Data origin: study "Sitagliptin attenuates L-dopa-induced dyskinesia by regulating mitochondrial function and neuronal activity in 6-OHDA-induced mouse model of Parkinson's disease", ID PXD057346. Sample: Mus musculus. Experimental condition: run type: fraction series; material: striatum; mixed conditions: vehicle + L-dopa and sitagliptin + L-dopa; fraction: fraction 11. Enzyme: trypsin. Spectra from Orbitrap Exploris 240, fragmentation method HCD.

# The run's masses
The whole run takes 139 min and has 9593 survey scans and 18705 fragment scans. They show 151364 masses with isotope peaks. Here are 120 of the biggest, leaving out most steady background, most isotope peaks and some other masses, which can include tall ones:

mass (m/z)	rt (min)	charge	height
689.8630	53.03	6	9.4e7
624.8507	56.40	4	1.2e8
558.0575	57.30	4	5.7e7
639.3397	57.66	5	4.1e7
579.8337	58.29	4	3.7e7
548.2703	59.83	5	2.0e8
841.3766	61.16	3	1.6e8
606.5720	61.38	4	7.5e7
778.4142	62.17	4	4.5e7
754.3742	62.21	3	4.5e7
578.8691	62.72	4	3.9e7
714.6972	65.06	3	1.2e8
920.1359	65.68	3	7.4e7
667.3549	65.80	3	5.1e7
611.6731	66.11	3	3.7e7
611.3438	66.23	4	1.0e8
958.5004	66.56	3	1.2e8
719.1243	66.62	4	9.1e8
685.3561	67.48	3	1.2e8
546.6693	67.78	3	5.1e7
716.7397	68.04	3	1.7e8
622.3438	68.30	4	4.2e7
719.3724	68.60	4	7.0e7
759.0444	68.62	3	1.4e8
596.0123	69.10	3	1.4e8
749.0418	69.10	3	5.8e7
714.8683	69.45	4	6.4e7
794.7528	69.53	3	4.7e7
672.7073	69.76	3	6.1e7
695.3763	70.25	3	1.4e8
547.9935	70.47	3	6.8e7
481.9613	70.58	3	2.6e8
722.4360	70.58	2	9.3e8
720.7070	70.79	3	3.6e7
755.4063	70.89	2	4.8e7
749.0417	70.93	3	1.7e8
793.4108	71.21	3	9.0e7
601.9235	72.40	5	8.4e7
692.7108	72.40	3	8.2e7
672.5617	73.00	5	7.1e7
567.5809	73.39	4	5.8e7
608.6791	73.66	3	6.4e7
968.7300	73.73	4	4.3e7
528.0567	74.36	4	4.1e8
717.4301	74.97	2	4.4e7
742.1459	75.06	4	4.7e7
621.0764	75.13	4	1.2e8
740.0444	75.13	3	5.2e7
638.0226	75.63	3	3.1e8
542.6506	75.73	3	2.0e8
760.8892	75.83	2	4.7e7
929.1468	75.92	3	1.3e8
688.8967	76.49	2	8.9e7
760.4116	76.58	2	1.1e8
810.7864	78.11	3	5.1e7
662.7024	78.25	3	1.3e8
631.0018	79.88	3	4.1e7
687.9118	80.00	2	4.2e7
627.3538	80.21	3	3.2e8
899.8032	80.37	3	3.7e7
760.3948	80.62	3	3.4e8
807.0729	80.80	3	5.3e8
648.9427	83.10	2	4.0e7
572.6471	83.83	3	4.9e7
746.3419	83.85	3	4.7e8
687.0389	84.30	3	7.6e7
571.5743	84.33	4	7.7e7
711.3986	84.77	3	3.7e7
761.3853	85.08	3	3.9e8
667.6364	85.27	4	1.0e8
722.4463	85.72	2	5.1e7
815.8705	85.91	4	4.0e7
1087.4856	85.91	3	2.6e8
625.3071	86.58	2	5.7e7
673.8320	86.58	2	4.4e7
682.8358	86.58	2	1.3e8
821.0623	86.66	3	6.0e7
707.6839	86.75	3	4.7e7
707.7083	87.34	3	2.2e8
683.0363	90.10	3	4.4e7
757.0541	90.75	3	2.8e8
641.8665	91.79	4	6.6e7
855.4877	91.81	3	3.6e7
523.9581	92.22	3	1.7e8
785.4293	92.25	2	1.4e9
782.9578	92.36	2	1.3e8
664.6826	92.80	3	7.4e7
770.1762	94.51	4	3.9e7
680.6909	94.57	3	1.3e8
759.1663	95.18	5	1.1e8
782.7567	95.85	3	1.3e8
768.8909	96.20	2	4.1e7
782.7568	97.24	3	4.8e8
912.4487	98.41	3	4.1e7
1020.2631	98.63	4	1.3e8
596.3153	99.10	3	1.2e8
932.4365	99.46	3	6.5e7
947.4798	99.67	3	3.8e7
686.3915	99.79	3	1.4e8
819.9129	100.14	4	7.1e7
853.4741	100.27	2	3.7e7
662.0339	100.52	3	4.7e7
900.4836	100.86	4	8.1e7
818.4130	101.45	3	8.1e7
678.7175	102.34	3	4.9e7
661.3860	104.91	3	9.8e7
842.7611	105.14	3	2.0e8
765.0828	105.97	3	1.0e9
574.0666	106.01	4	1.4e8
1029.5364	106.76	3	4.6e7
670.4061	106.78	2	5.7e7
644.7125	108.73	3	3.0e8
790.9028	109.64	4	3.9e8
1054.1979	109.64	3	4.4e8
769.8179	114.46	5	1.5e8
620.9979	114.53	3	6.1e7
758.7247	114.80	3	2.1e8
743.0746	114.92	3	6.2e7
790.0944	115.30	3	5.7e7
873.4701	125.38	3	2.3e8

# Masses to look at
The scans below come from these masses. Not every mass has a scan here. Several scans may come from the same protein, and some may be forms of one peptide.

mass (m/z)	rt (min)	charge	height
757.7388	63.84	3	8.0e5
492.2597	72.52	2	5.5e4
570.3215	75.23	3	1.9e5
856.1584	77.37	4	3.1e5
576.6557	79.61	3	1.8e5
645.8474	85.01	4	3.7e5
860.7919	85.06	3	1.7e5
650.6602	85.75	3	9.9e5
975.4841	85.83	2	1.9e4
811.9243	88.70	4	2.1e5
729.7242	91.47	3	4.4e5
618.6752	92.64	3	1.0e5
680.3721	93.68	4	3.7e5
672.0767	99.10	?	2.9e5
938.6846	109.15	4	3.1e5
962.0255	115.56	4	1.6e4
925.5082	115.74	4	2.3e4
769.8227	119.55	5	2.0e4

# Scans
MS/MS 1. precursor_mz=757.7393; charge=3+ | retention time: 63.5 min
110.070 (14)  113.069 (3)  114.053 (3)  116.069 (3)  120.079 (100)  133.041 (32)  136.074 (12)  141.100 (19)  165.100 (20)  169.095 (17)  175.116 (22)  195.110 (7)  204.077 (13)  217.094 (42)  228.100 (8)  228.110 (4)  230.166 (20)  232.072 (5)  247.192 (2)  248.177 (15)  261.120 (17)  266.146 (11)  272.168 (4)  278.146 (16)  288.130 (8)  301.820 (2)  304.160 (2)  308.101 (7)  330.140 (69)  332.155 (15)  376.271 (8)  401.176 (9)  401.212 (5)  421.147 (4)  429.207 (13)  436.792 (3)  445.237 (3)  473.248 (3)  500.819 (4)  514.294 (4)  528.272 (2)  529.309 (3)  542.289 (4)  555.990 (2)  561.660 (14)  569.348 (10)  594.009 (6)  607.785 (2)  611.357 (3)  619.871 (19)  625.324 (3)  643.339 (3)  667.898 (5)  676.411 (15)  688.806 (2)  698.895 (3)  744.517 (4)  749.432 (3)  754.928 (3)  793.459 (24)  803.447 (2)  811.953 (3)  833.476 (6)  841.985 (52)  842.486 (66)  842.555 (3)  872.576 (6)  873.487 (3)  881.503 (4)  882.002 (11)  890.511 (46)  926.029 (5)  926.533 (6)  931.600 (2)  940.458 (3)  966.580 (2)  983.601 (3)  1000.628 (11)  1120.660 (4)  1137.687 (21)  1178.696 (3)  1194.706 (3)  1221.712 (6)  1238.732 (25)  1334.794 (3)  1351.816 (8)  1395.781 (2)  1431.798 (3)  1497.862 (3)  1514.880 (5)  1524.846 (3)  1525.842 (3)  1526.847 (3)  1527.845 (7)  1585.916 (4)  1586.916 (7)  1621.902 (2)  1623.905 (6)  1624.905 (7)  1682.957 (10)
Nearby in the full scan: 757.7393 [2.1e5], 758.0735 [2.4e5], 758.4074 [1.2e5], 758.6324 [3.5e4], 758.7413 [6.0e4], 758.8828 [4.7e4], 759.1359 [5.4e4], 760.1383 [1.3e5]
Marked peaks: imm(H) at 110.070, b1 at 114.053, imm(F) at 120.079, imm(C(cam)) at 133.041, imm(Y) at 136.074, int. AP-CO at 141.100, int. AP at 169.095, y1 at 175.116, int. PP at 195.110, int. C(cam)A-CO at 204.077, tag ion at 230.166, int. C(cam)A at 232.072, b2 at 261.120, int. APP at 266.146, int. FC(cam) at 308.101, int. PAY at 332.155, b3 at 421.147, int. PPAY at 429.207, y5++ at 436.792, int. PAYL at 445.237, y6++ at 500.819, int. PPAYL at 542.289, y7++ at 569.348, y8-NH3++ at 611.357, y8++ at 619.871, int. PPAYLT at 643.339, y9-NH3++ at 667.898, y9++ at 676.411, y4 at 744.517, y10-NH3++ at 749.432, y11++ at 793.459, y12-NH3++ at 833.476, y12++ at 841.985, y12++ 13C at 842.486, y5 at 872.576, y13-H2O++ at 881.503, y13-NH3++ at 882.002, y13++ at 890.511, y14++ at 926.029, y14++ 13C at 926.533, y6-NH3 at 983.601, y6 at 1000.628, y7-NH3 at 1120.660, y7 at 1137.687, y8-NH3 at 1221.712, y8 at 1238.732, y9-NH3 at 1334.794, y9 at 1351.816, y10-NH3 at 1497.862, y10 at 1514.880, y11 at 1585.916, y11 13C at 1586.916, y12 at 1682.957
Likeliest peptide: (ac)-AFC(cam)APPAYLTHQQK(tmt)VLR
Match probability: 99%
Protein: NADH dehydrogenase [ubiquinone] 1 beta subcomplex subunit 9 (Ndufb9, Q9CQJ8)

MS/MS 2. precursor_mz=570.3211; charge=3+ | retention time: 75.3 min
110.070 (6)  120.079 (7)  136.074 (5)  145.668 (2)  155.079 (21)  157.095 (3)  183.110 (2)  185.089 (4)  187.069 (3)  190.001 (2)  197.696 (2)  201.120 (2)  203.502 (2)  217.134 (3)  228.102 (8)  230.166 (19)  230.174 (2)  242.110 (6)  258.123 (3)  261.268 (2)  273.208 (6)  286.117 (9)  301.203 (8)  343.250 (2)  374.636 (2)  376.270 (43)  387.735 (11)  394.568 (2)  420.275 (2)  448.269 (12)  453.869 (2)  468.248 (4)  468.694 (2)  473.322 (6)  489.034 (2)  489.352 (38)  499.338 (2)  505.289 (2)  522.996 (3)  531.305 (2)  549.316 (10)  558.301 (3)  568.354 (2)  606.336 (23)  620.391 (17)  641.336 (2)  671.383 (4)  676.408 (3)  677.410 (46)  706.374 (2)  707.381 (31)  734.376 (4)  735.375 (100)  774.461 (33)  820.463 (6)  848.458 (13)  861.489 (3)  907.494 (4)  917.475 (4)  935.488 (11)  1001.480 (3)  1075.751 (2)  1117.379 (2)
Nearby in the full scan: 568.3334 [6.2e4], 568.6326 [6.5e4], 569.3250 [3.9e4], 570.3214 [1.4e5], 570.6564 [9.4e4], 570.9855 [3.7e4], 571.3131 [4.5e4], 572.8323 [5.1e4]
Marked peaks: imm(F) at 120.079, int. PG at 155.079, int. SP-CO at 157.095, int. IS-H2O at 183.110, int. SP at 185.089, int. GE at 187.069, int. IS at 201.120, tag ion at 230.166, int. SPG at 242.110, a1 at 273.208, int. PGM at 286.117, b1 at 301.203, y1 at 376.270, y5++ at 387.735, a2 at 420.275, b2 at 448.269, y2 at 489.352, b3-H2O at 531.305, b3 at 549.316, b4 at 606.336, y3 at 620.391, y4 at 677.410, a5 at 707.381, b5 at 735.375, y5 at 774.461, a6 at 820.463, b6 at 848.458, y6 at 861.489, a7 at 907.494, b7-H2O at 917.475, b7 at 935.488
Likeliest peptide: (tmt)-AFTGEISPGMIK(tmt)
Match probability: 99%
Protein: Triosephosphate isomerase (Tpi1, P17751)

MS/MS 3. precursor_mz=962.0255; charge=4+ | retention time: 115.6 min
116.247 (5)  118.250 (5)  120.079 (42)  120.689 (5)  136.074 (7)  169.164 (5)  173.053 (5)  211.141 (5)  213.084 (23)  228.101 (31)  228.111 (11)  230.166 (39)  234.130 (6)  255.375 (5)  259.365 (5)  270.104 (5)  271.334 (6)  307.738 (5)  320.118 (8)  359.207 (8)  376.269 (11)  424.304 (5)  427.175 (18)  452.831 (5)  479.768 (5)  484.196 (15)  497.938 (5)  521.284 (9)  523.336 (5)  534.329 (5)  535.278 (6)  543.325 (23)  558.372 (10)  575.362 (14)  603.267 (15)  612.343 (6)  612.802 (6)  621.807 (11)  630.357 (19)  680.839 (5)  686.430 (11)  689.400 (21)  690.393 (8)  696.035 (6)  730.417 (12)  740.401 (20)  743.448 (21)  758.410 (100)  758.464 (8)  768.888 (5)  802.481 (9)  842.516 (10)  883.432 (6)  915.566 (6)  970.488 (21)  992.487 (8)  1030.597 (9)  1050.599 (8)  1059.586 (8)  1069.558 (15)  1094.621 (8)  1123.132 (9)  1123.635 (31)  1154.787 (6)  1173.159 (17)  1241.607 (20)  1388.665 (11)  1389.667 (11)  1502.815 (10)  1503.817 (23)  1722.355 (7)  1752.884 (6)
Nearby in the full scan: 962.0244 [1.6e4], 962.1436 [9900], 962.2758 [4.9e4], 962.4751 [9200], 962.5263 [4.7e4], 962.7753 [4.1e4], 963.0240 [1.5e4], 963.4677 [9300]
Marked peaks: imm(F) at 120.079, tag ion at 230.166, int. DGF at 320.118, b1 at 359.207, int. PDVD at 427.175, int. PDVDG at 484.196, b3 at 543.325, int. SLK(tmt) at 558.372, y3 at 575.362, b4-H2O at 612.343, b4 at 630.357, y4 at 689.400, a5 at 730.417, b5-H2O at 740.401, b5 at 758.410, y5 at 802.481, y6 at 915.566, b7 at 970.488, y7 at 1030.597, b8 at 1069.558, y16++ at 1094.621, y17++ at 1123.132, b10 at 1241.607, b11 at 1388.665, b11 13C at 1389.667, y11 at 1502.815
Likeliest peptide: (tmt)-ELASQPDVDGFLVGGASLK(tmt)PEFVDIINAK(tmt)Q
Match probability: 90%
Protein: Triosephosphate isomerase (Tpi1, P17751)

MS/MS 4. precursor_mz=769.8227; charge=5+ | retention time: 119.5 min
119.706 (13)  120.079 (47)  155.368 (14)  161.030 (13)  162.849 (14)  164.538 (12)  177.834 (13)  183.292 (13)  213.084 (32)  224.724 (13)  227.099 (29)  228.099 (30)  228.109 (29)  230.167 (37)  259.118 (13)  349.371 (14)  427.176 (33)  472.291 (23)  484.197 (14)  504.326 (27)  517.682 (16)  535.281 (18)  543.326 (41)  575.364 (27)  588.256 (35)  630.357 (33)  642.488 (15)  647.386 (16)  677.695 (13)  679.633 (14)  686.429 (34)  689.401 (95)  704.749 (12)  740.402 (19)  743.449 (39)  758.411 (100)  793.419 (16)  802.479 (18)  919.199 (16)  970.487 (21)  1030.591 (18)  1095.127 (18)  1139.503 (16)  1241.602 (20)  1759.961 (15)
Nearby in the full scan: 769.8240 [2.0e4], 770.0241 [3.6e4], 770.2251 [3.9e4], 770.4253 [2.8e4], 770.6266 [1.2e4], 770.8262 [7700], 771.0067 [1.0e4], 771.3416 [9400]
The same neutral mass as scan 3, at another charge, but 4 min later. Recurring here: scan 3's b4, b5, b7, b10, y3, y4, y5 and y7.
Marked peaks: imm(F) at 120.079, int. PD at 213.084, int. PE at 227.099, tag ion at 230.167, int. PDVD at 427.176, b2 at 472.291, int. PDVDG at 484.197, y2 at 504.326, b3 at 543.326, y3 at 575.364, int. PEFVD at 588.256, b4 at 630.357, y4 at 689.401, b5-H2O at 740.402, b5 at 758.411, y5 at 802.479, b7 at 970.487, y7 at 1030.591, b10 at 1241.602
Likeliest peptide: (tmt)-ELASQPDVDGFLVGGASLK(tmt)PEFVDIINAK(tmt)Q
Match probability: 90%
Protein: Triosephosphate isomerase (Tpi1, P17751)

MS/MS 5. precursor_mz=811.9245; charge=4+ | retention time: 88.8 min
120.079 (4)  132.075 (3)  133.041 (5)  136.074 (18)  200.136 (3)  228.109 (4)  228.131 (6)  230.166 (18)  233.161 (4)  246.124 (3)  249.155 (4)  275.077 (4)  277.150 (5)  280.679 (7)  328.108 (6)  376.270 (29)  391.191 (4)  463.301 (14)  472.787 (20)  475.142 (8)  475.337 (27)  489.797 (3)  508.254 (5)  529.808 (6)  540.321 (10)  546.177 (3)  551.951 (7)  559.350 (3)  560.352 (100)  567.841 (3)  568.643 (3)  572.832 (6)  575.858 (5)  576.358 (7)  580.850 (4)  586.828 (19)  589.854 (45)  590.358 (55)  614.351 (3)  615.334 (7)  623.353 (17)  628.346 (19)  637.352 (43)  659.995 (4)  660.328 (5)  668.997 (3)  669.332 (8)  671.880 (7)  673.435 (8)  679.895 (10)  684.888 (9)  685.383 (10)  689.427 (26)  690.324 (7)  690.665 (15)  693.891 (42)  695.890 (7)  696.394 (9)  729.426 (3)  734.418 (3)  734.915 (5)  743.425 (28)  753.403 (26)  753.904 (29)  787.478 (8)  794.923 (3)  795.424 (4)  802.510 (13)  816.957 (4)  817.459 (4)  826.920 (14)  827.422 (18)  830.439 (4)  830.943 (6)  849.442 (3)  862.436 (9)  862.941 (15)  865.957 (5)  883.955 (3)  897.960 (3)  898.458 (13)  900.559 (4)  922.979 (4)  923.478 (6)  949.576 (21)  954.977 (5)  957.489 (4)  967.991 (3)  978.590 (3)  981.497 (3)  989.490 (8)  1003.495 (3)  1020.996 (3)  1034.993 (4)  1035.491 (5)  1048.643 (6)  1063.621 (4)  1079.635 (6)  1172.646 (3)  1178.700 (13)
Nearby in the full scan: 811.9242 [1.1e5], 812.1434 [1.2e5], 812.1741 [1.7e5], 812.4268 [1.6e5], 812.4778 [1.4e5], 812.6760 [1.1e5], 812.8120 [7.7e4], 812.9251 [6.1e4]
Marked peaks: imm(C(cam)) at 133.041, imm(Y) at 136.074, tag ion at 230.166, y3++ at 280.679, int. PDD at 328.108, y1 at 376.270, int. YLN at 391.191, y2 at 463.301, int. PDDM(ox) at 475.142, b4++ at 489.797, b2 at 508.254, b5++ at 540.321, int. PDDM(ox)A at 546.177, y3 at 560.352, b6-H2O++ at 580.850, b6++ at 589.854, b6++ 13C at 590.358, y4 at 673.435, b8++ at 695.890, b8++ 13C at 696.394, b9++ at 753.403, b9++ 13C at 753.904, y5 at 787.478, b10++ at 826.920, b10++ 13C at 827.422, b11++ at 862.436, b11++ 13C at 862.941, b12++ at 897.960, y6 at 900.559, b13++ at 954.977, b4 at 978.590, b14++ at 1034.993, b14++ 13C at 1035.491, y7 at 1063.621, b5 at 1079.635, b6 at 1178.700
Likeliest peptide: (tmt)-YDK(tmt)LTVPDDM(ox)AANC(cam)IYLNIPSK(tmt)
Match probability: 99%
Protein: N(G),N(G)-dimethylarginine dimethylaminohydrolase 1 (Ddah1, Q9CWS0)

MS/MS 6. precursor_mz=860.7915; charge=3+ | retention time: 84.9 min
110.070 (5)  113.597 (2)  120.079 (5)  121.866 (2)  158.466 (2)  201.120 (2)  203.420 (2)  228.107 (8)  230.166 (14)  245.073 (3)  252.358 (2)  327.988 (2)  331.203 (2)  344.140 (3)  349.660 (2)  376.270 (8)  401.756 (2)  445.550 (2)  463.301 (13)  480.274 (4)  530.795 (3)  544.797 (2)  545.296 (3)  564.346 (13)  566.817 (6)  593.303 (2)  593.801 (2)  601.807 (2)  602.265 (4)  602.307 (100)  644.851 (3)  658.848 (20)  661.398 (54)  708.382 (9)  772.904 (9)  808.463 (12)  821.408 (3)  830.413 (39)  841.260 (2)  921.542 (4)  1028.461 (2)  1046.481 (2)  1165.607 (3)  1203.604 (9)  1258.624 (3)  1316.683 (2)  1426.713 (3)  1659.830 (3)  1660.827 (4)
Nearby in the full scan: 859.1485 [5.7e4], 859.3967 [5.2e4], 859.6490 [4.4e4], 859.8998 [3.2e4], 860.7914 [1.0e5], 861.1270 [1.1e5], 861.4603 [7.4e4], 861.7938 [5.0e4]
Marked peaks: imm(F) at 120.079, tag ion at 230.166, int. ED at 245.073, y4++ at 331.203, int. VED at 344.140, y1 at 376.270, y2 at 463.301, b4++ at 480.274, b5++ at 544.797, b5++ 13C at 545.296, y3 at 564.346, b6-H2O++ at 593.303, b6-H2O++ 13C at 593.801, b6++ at 602.307, b7++ at 658.848, y4 at 661.398, b8++ at 708.382, b9++ at 772.904, y5 at 808.463, b10-H2O++ at 821.408, b10++ at 830.413, y6 at 921.542, y8 at 1165.607, b6 at 1203.604, b7 at 1316.683, b10 at 1659.830, b10 13C at 1660.827
Likeliest peptide: (tmt)-K(tmt)NEEEDIVEDLFPTSK(tmt)
Match probability: 99%
Protein: X-ray repair cross-complementing protein 5 (Xrcc5, P27641)

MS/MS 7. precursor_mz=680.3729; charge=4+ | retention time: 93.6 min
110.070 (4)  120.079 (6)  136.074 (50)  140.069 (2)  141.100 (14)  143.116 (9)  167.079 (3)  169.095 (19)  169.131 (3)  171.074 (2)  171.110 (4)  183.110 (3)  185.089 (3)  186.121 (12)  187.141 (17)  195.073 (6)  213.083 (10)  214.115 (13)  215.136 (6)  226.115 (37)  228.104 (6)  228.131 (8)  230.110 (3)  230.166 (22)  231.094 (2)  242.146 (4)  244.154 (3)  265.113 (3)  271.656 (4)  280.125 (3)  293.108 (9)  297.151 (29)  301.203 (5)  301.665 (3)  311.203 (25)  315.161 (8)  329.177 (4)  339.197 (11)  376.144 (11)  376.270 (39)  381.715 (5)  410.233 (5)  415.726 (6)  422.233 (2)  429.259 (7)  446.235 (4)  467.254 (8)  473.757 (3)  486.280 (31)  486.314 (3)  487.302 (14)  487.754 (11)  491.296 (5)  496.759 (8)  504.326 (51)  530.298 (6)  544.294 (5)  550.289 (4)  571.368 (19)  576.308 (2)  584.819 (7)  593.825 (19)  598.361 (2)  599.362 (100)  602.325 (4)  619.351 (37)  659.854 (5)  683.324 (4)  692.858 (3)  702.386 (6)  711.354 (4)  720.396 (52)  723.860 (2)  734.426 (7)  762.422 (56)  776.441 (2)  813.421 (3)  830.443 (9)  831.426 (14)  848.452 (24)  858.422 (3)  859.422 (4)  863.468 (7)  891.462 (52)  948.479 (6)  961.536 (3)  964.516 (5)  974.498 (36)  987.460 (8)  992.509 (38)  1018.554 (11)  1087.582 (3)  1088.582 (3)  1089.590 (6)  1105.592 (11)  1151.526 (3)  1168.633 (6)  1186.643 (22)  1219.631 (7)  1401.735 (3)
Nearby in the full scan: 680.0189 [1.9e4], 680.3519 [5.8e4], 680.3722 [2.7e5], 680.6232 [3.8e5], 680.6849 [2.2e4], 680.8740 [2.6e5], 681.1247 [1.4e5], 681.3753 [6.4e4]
Marked peaks: imm(Y) at 136.074, int. PA-CO at 141.100, int. GL-CO at 143.116, int. PA at 169.095, int. GL at 171.110, int. NV-CO at 186.121, int. TI-CO at 187.141, int. ET-H2O at 213.083, int. NV at 214.115, int. TI at 215.136, int. PAG at 226.115, int. IN at 228.131, int. QT at 230.110, tag ion at 230.166, int. ET at 231.094, int. IQ at 242.146, y2-NH3++ at 244.154, int. YE-CO at 265.113, int. YE at 293.108, int. NVT-H2O at 297.151, b1 at 301.203, y3-NH3++ at 301.665, int. NVT at 315.161, int. TIN at 329.177, int. IPAG at 339.197, y1 at 376.270, y5-H2O++ at 415.726, b2 at 429.259, int. PAGIQ at 467.254, b3 at 486.280, y2-H2O at 486.314, y2-NH3 at 487.302, y2 at 504.326, a4 at 571.368, y9-H2O++ at 584.819, y9++ at 593.825, b4 at 599.362, y3-NH3 at 602.325, y3 at 619.351, y4-H2O at 702.386, y4 at 720.396, a5 at 734.426, b5 at 762.422, y5-H2O at 830.443, y5-NH3 at 831.426, y5 at 848.452, a6 at 863.468, b6 at 891.462, y6 at 961.536, a7 at 964.516, b7-H2O at 974.498, b7 at 992.509, y7 at 1018.554, b8-H2O at 1087.582, b8-H2O 13C at 1088.582, y8 at 1089.590, b8 at 1105.592, y9-H2O at 1168.633, y9 at 1186.643, b9 at 1219.631, b11-H2O at 1401.735
Likeliest peptide: (tmt)-AQGLYETINVTIPAGIQTDQK(tmt)
Match probability: 99%
Protein: DnaJ homolog subfamily A member 3, mitochondrial (Dnaja3, Q99M87)

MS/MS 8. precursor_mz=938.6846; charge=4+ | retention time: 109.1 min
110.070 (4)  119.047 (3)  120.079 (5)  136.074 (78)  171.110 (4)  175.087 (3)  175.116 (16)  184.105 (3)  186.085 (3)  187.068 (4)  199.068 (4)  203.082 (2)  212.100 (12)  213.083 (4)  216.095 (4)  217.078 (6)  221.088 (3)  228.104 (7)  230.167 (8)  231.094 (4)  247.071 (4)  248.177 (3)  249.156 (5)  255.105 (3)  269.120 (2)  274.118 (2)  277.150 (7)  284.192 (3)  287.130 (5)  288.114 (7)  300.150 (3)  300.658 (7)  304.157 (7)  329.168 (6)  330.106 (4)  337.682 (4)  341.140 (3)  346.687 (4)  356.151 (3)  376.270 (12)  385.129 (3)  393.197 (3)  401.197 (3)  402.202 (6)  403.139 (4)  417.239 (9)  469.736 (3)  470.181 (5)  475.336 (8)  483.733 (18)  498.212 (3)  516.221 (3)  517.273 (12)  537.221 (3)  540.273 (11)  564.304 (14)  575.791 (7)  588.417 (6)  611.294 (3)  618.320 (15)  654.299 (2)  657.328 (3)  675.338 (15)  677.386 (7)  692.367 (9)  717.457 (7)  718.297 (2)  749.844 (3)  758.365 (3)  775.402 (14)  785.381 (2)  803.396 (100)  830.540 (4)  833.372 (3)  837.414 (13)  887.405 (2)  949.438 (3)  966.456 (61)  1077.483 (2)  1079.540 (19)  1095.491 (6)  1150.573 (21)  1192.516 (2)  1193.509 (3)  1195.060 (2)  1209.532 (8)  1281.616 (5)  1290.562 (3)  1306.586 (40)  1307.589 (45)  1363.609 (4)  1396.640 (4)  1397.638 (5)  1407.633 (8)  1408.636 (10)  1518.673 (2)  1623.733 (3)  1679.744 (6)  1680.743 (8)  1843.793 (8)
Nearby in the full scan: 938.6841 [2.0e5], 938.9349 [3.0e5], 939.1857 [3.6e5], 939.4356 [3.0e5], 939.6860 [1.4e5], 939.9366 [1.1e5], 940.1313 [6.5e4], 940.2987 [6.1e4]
Marked peaks: imm(F) at 120.079, imm(Y) at 136.074, int. GL at 171.110, int. AM-CO at 175.087, y1 at 175.116, int. PN-CO at 184.105, int. GQ at 186.085, int. EG at 187.068, int. DT-H2O at 199.068, int. AM at 203.082, int. PN at 212.100, int. TE-H2O at 213.083, int. SQ at 216.095, int. DT at 217.078, int. YG at 221.088, tag ion at 230.167, int. TE at 231.094, int. MD at 247.071, int. YL-CO at 249.156, int. C(cam)L at 274.118, int. YL at 277.150, int. GLL at 284.192, y2-NH3 at 287.130, int. ETG at 288.114, int. EGL at 300.150, y2 at 304.157, int. PNE at 341.140, int. TEGL at 401.197, int. DTEG at 403.139, y3 at 417.239, int. PNEE at 470.181, y7++ at 483.733, b3 at 517.273, y4 at 564.304, b4 at 618.320, b5-H2O at 657.328, b5 at 675.338, y5 at 677.386, a6 at 775.402, b6-H2O at 785.381, b6 at 803.396, y6 at 837.414, b7-NH3 at 949.438, b7 at 966.456, y8-H2O at 1077.483, b8 at 1079.540, y8 at 1095.491, b9 at 1150.573, y9-NH3 at 1192.516, y9 at 1209.532, b10 at 1281.616, y10 at 1306.586, y10 13C at 1307.589, b11 at 1396.640, b11 13C at 1397.638, y11 at 1407.633, y11 13C at 1408.636, y12-NH3 at 1518.673, y14 at 1679.744, y14 13C at 1680.743
Likeliest peptide: (tmt)-GTETGQYLAMDTEGLLYGSQTPNEEC(cam)LFLER
Match probability: 99%
Protein: Fibroblast growth factor 1 (Fgf1, P61148)

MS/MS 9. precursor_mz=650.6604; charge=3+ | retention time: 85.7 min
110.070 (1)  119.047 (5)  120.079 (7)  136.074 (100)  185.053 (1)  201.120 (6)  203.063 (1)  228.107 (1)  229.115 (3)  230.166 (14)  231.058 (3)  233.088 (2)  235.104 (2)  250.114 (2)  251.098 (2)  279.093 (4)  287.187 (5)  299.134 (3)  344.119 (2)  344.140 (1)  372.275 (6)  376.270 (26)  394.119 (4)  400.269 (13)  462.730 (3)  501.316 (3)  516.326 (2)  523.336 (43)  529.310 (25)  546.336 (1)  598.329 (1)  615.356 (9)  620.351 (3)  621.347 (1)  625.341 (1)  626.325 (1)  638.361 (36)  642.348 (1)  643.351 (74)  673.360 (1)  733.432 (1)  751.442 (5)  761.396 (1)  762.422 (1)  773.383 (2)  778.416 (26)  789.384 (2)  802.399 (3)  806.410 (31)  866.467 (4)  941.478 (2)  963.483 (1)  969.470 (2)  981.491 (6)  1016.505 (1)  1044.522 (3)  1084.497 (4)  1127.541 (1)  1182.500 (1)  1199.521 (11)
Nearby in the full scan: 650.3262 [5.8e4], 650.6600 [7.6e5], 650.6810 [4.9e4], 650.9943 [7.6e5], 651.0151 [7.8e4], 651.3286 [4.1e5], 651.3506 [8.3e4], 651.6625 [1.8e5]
Marked peaks: imm(F) at 120.079, imm(Y) at 136.074, int. DL-CO at 201.120, int. DD-CO at 203.063, int. DL at 229.115, tag ion at 230.166, int. DD at 231.058, int. YD-CO at 251.098, int. YD at 279.093, b1 at 287.187, int. DDL at 344.140, a2 at 372.275, y1 at 376.270, int. YDD at 394.119, b2 at 400.269, a3 at 501.316, y2 at 523.336, b3 at 529.310, a4 at 615.356, y3-H2O at 620.351, b4-H2O at 625.341, b4-NH3 at 626.325, y3 at 638.361, b4 at 643.351, y4-H2O at 733.432, y4 at 751.442, a5 at 778.416, b5-NH3 at 789.384, b5 at 806.410, y5 at 866.467, a6 at 941.478, y6-H2O at 963.483, b6 at 969.470, y6 at 981.491, b7 at 1084.497, b8-NH3 at 1182.500, b8 at 1199.521
Likeliest peptide: (tmt)-GIENYYDDLDFK(tmt)
Match probability: 99%
Protein: Tetraspanin-15 (Tspan15, F7BWT7)

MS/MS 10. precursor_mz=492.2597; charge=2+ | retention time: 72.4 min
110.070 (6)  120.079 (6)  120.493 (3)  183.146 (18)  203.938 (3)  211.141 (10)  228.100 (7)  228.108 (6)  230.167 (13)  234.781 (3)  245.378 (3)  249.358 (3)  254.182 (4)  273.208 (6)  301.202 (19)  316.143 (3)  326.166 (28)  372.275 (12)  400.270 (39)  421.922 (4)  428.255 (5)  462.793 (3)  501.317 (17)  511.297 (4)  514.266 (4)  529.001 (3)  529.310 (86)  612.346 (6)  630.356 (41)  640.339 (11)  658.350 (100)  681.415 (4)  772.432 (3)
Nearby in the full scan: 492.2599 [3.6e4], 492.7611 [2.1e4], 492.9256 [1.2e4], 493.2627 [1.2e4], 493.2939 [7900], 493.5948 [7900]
Marked peaks: none
Likeliest peptide: unknown

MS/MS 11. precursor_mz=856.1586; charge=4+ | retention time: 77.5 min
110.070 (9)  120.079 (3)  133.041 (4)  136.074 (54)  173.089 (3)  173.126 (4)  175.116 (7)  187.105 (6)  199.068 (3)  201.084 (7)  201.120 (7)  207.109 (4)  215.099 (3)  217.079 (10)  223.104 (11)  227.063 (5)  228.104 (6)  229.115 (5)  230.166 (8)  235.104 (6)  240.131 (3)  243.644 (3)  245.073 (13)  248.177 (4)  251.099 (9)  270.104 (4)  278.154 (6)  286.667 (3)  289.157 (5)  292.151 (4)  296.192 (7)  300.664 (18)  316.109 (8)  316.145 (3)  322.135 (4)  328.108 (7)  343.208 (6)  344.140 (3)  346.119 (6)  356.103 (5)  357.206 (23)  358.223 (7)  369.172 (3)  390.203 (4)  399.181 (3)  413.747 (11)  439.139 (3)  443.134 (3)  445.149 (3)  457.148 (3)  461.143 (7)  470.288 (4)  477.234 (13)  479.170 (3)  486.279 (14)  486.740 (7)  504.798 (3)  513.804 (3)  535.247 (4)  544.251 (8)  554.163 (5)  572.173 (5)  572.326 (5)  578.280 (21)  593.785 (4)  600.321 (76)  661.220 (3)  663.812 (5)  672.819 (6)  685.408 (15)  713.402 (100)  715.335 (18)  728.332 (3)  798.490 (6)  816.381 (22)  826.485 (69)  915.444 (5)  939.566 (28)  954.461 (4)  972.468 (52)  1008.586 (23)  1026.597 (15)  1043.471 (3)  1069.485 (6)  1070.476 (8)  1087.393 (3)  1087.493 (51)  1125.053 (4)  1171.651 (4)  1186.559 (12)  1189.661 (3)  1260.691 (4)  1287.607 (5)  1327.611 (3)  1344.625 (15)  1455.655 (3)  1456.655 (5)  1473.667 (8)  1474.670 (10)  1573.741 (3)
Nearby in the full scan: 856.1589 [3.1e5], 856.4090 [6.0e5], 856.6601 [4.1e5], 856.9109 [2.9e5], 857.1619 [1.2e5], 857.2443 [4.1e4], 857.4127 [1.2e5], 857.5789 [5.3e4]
Marked peaks: imm(H) at 110.070, imm(Y) at 136.074, int. AE-CO at 173.089, int. LS-CO at 173.126, y1 at 175.116, int. DV-CO at 187.105, int. TD-H2O at 199.068, int. AE at 201.084, int. LS at 201.120, int. YA-CO at 207.109, int. DV at 215.099, int. TD at 217.079, int. SY-CO at 223.104, int. ED-H2O at 227.063, int. VE at 229.115, tag ion at 230.166, int. YA at 235.104, int. ED at 245.073, int. SY at 251.099, y3 at 289.157, int. AED at 316.109, int. TDV at 316.145, int. SYA at 322.135, int. DET-H2O at 328.108, int. DVE at 344.140, int. DET at 346.119, b1 at 358.223, y4 at 390.203, int. AEDE at 445.149, int. DETD at 461.143, y5 at 477.234, int. YAED at 479.170, b2 at 486.279, y10++ at 486.740, y11-H2O++ at 535.247, y11++ at 544.251, a3 at 572.326, y6 at 578.280, y12++ at 593.785, b3 at 600.321, y14-H2O++ at 663.812, y14++ at 672.819, a4 at 685.408, b4 at 713.402, y7 at 715.335, y15-H2O++ at 728.332, a5 at 798.490, y8 at 816.381, b5 at 826.485, y9 at 915.444, b6 at 939.566, y10-H2O at 954.461, y10 at 972.468, b7-H2O at 1008.586, b7 at 1026.597, y11-H2O at 1069.485, y11-NH3 at 1070.476, y11 at 1087.493, b8-H2O at 1171.651, y12 at 1186.559, b8 at 1189.661, b9 at 1260.691, y13 at 1287.607, y14-NH3 at 1327.611, y14 at 1344.625, y15-H2O at 1455.655, y15 at 1473.667, y15 13C at 1474.670
Likeliest peptide: (tmt)-QQNLILSYAEDETDVEGTVN(deam)GVTHTSTGGR
Match probability: 99%
Protein: DnaJ homolog subfamily A member 3, mitochondrial (Dnaja3, Q99M87)

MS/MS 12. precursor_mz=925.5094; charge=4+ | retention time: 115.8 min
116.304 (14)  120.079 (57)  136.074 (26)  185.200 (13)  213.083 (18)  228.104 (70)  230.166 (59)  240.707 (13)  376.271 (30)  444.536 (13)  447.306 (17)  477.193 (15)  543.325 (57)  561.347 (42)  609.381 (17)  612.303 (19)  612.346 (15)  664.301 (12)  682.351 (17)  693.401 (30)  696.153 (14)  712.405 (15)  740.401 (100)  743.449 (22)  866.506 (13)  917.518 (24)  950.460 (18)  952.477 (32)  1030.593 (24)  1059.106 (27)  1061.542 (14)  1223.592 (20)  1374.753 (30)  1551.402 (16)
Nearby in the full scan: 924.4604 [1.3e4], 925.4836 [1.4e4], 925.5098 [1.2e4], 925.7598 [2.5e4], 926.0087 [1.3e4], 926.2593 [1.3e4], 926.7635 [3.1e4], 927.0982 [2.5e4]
Marked peaks: imm(F) at 120.079, int. PD at 213.083, tag ion at 230.166, y1 at 376.271, y2 at 447.306, b3 at 543.325, y3 at 561.347, b4 at 612.346, a5 at 712.405, b5 at 740.401, y11++ at 866.506, b7 at 952.477, y15++ at 1030.593, y16++ at 1059.106, b10 at 1223.592, y10 at 1374.753
Likeliest peptide: (tmt)-ELAS(-h2o)QPDVDGFLVGGASLK(tmt)PEFVDIINAK(tmt)
Match probability: 35%
Alternatives: something else, probability 65%
Protein: Triosephosphate isomerase (Tpi1, P17751), if the peptide is right

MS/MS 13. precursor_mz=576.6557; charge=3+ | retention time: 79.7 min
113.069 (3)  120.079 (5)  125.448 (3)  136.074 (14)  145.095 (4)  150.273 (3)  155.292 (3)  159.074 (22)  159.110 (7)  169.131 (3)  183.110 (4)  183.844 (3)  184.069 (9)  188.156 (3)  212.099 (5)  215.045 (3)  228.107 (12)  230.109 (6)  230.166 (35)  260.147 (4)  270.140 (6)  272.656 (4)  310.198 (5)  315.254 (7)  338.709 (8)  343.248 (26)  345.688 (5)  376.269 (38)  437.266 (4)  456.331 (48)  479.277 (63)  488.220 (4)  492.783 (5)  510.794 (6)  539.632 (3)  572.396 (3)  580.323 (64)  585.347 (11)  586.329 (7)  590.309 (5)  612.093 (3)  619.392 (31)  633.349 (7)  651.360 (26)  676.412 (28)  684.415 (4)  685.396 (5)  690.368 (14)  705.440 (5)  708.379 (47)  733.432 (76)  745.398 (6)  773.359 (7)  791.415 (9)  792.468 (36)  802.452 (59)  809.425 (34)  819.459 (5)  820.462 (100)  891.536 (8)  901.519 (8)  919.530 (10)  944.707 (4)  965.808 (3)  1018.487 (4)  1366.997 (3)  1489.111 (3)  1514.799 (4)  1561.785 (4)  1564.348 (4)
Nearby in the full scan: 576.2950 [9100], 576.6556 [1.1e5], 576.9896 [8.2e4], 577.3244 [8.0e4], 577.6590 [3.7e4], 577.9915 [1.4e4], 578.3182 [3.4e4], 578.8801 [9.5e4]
Marked peaks: imm(Y) at 136.074, int. TG at 159.074, int. TGA-H2O at 212.099, int. TGA at 230.109, tag ion at 230.166, a1 at 315.254, b1 at 343.248, y5-H2O++ at 345.688, y1 at 376.269, b2 at 456.331, y2 at 479.277, y3 at 580.323, b3 at 619.392, y4-H2O at 633.349, y4 at 651.360, b4 at 676.412, y5-H2O at 690.368, a5 at 705.440, y5 at 708.379, b5 at 733.432, y6-H2O at 791.415, a6 at 792.468, b6-H2O at 802.452, y6 at 809.425, b6 at 820.462, a7 at 891.536, b7-H2O at 901.519, b7 at 919.530
Likeliest peptide: (tmt)-IIYGGSVTGATCK(tmt)
Match probability: 99%
Protein: Triosephosphate isomerase (Tpi1, P17751)

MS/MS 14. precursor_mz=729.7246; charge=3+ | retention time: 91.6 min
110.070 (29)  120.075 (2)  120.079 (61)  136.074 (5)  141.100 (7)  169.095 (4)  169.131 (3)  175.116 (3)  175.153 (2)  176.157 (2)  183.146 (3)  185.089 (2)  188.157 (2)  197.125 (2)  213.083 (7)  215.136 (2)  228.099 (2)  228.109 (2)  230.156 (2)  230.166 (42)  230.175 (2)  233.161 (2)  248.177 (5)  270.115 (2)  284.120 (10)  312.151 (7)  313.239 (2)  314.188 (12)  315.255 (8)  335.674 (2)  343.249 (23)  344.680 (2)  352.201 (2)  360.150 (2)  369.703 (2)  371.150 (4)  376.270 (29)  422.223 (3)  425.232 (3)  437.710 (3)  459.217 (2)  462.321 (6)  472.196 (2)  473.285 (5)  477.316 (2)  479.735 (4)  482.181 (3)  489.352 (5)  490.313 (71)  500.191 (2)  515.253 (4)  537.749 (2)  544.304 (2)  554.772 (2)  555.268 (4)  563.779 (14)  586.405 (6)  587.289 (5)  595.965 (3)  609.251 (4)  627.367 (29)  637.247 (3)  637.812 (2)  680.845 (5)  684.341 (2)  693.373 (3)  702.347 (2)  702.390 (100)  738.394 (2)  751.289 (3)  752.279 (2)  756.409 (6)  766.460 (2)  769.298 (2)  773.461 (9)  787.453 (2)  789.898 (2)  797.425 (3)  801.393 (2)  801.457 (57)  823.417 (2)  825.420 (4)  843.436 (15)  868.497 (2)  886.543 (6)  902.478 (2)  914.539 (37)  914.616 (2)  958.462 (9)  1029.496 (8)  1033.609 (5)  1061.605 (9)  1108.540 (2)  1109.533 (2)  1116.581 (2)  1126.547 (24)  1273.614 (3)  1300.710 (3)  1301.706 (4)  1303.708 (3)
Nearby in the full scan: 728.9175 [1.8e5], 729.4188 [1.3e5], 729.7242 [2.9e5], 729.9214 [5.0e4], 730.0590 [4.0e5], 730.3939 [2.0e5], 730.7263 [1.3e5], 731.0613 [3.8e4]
Marked peaks: imm(H) at 110.070, imm(F) at 120.079, int. PA-CO at 141.100, int. PA at 169.095, int. PD-CO at 185.089, int. PD at 213.083, tag ion at 230.166, int. PAD at 284.120, int. PDV at 312.151, y3++ at 314.188, a1 at 315.255, b1 at 343.249, int. FPD at 360.150, y4-H2O++ at 369.703, int. PADS at 371.150, y1 at 376.270, y5++ at 422.223, int. PDVL at 425.232, int. FPDV at 459.217, a2 at 462.321, y2-NH3 at 473.285, y6++ at 479.735, y2 at 490.313, int. PADSE at 500.191, y7++ at 515.253, y8-H2O++ at 554.772, y8-NH3++ at 555.268, y8++ at 563.779, y3 at 627.367, int. PADSEH at 637.247, b4 at 702.390, y4-H2O at 738.394, y4 at 756.409, a5 at 773.461, b5 at 801.457, y5-H2O at 825.420, y5 at 843.436, a6 at 886.543, b6 at 914.539, y6 at 958.462, y7 at 1029.496, a7 at 1033.609, b7 at 1061.605, y8-H2O at 1108.540, y8-NH3 at 1109.533, y8 at 1126.547, y9 at 1273.614
Likeliest peptide: (tmt)-LFPDVLFPADSEHNK(tmt)
Match probability: 99%
Protein: Mitogen-activated protein kinase 8 (Mapk8, Q91Y86)

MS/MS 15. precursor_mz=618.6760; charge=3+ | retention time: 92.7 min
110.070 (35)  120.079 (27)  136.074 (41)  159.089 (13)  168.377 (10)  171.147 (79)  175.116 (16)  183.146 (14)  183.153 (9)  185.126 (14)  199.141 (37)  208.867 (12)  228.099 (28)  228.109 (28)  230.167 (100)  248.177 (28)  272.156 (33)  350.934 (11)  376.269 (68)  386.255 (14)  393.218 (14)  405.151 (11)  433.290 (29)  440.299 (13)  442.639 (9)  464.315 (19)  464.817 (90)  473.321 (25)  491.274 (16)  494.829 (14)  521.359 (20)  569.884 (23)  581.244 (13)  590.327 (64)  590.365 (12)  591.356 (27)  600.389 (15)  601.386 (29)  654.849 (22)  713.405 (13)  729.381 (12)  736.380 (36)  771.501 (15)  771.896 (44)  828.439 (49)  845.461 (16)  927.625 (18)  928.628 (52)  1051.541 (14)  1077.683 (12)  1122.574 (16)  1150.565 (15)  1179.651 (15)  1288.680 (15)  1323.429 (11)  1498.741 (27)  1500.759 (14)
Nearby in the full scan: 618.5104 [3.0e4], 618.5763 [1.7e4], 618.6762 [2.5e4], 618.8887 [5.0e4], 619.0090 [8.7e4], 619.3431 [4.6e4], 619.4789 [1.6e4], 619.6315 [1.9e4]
Marked peaks: none
Likeliest peptide: no confident match

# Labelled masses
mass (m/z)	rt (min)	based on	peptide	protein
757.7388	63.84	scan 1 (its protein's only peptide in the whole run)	(ac)-AFC(cam)APPAYLTHQQK(tmt)VLR	Ndufb9 (rests on one peptide)
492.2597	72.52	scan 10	unassigned	-
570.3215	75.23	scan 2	(tmt)-AFTGEISPGMIK(tmt)	Tpi1
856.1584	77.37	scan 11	(tmt)-QQNLILSYAEDETDVEGTVN(deam)GVTHTSTGGR	Dnaja3
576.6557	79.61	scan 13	(tmt)-IIYGGSVTGATCK(tmt)	Tpi1
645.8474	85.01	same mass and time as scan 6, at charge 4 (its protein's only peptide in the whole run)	(tmt)-K(tmt)NEEEDIVEDLFPTSK(tmt)	Xrcc5 (rests on one peptide)
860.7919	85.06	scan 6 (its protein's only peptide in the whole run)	(tmt)-K(tmt)NEEEDIVEDLFPTSK(tmt)	Xrcc5 (rests on one peptide)
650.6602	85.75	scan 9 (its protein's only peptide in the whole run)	(tmt)-GIENYYDDLDFK(tmt)	Tspan15 (rests on one peptide)
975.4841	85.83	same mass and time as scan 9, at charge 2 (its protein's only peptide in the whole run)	(tmt)-GIENYYDDLDFK(tmt)	Tspan15 (rests on one peptide)
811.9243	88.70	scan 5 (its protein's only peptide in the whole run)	(tmt)-YDK(tmt)LTVPDDM(ox)AANC(cam)IYLNIPSK(tmt)	Ddah1 (rests on one peptide)
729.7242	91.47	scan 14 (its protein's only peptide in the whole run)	(tmt)-LFPDVLFPADSEHNK(tmt)	Mapk8 (rests on one peptide)
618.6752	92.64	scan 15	unassigned	-
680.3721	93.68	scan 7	(tmt)-AQGLYETINVTIPAGIQTDQK(tmt)	Dnaja3
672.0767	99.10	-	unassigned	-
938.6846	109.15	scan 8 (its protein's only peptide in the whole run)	(tmt)-GTETGQYLAMDTEGLLYGSQTPNEEC(cam)LFLER	Fgf1 (rests on one peptide)
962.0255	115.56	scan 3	(tmt)-ELASQPDVDGFLVGGASLK(tmt)PEFVDIINAK(tmt)Q	Tpi1
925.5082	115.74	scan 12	(tmt)-ELAS(-h2o)QPDVDGFLVGGASLK(tmt)PEFVDIINAK(tmt) (only a guess)	Tpi1, if the peptide is right
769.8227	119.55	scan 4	(tmt)-ELASQPDVDGFLVGGASLK(tmt)PEFVDIINAK(tmt)Q	Tpi1

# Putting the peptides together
- Scans 2, 3, 4 and 13: 3 peptides of Triosephosphate isomerase (Tpi1, P17751). These scans cover residues 74-85 and 207-249 of its 249 residues. Scan 12 may belong here too.
- Scans 7 and 11: 2 peptides of DnaJ homolog subfamily A member 3, mitochondrial (Dnaja3, Q99M87). These scans cover residues 365-385 and 420-449 of its 480 residues.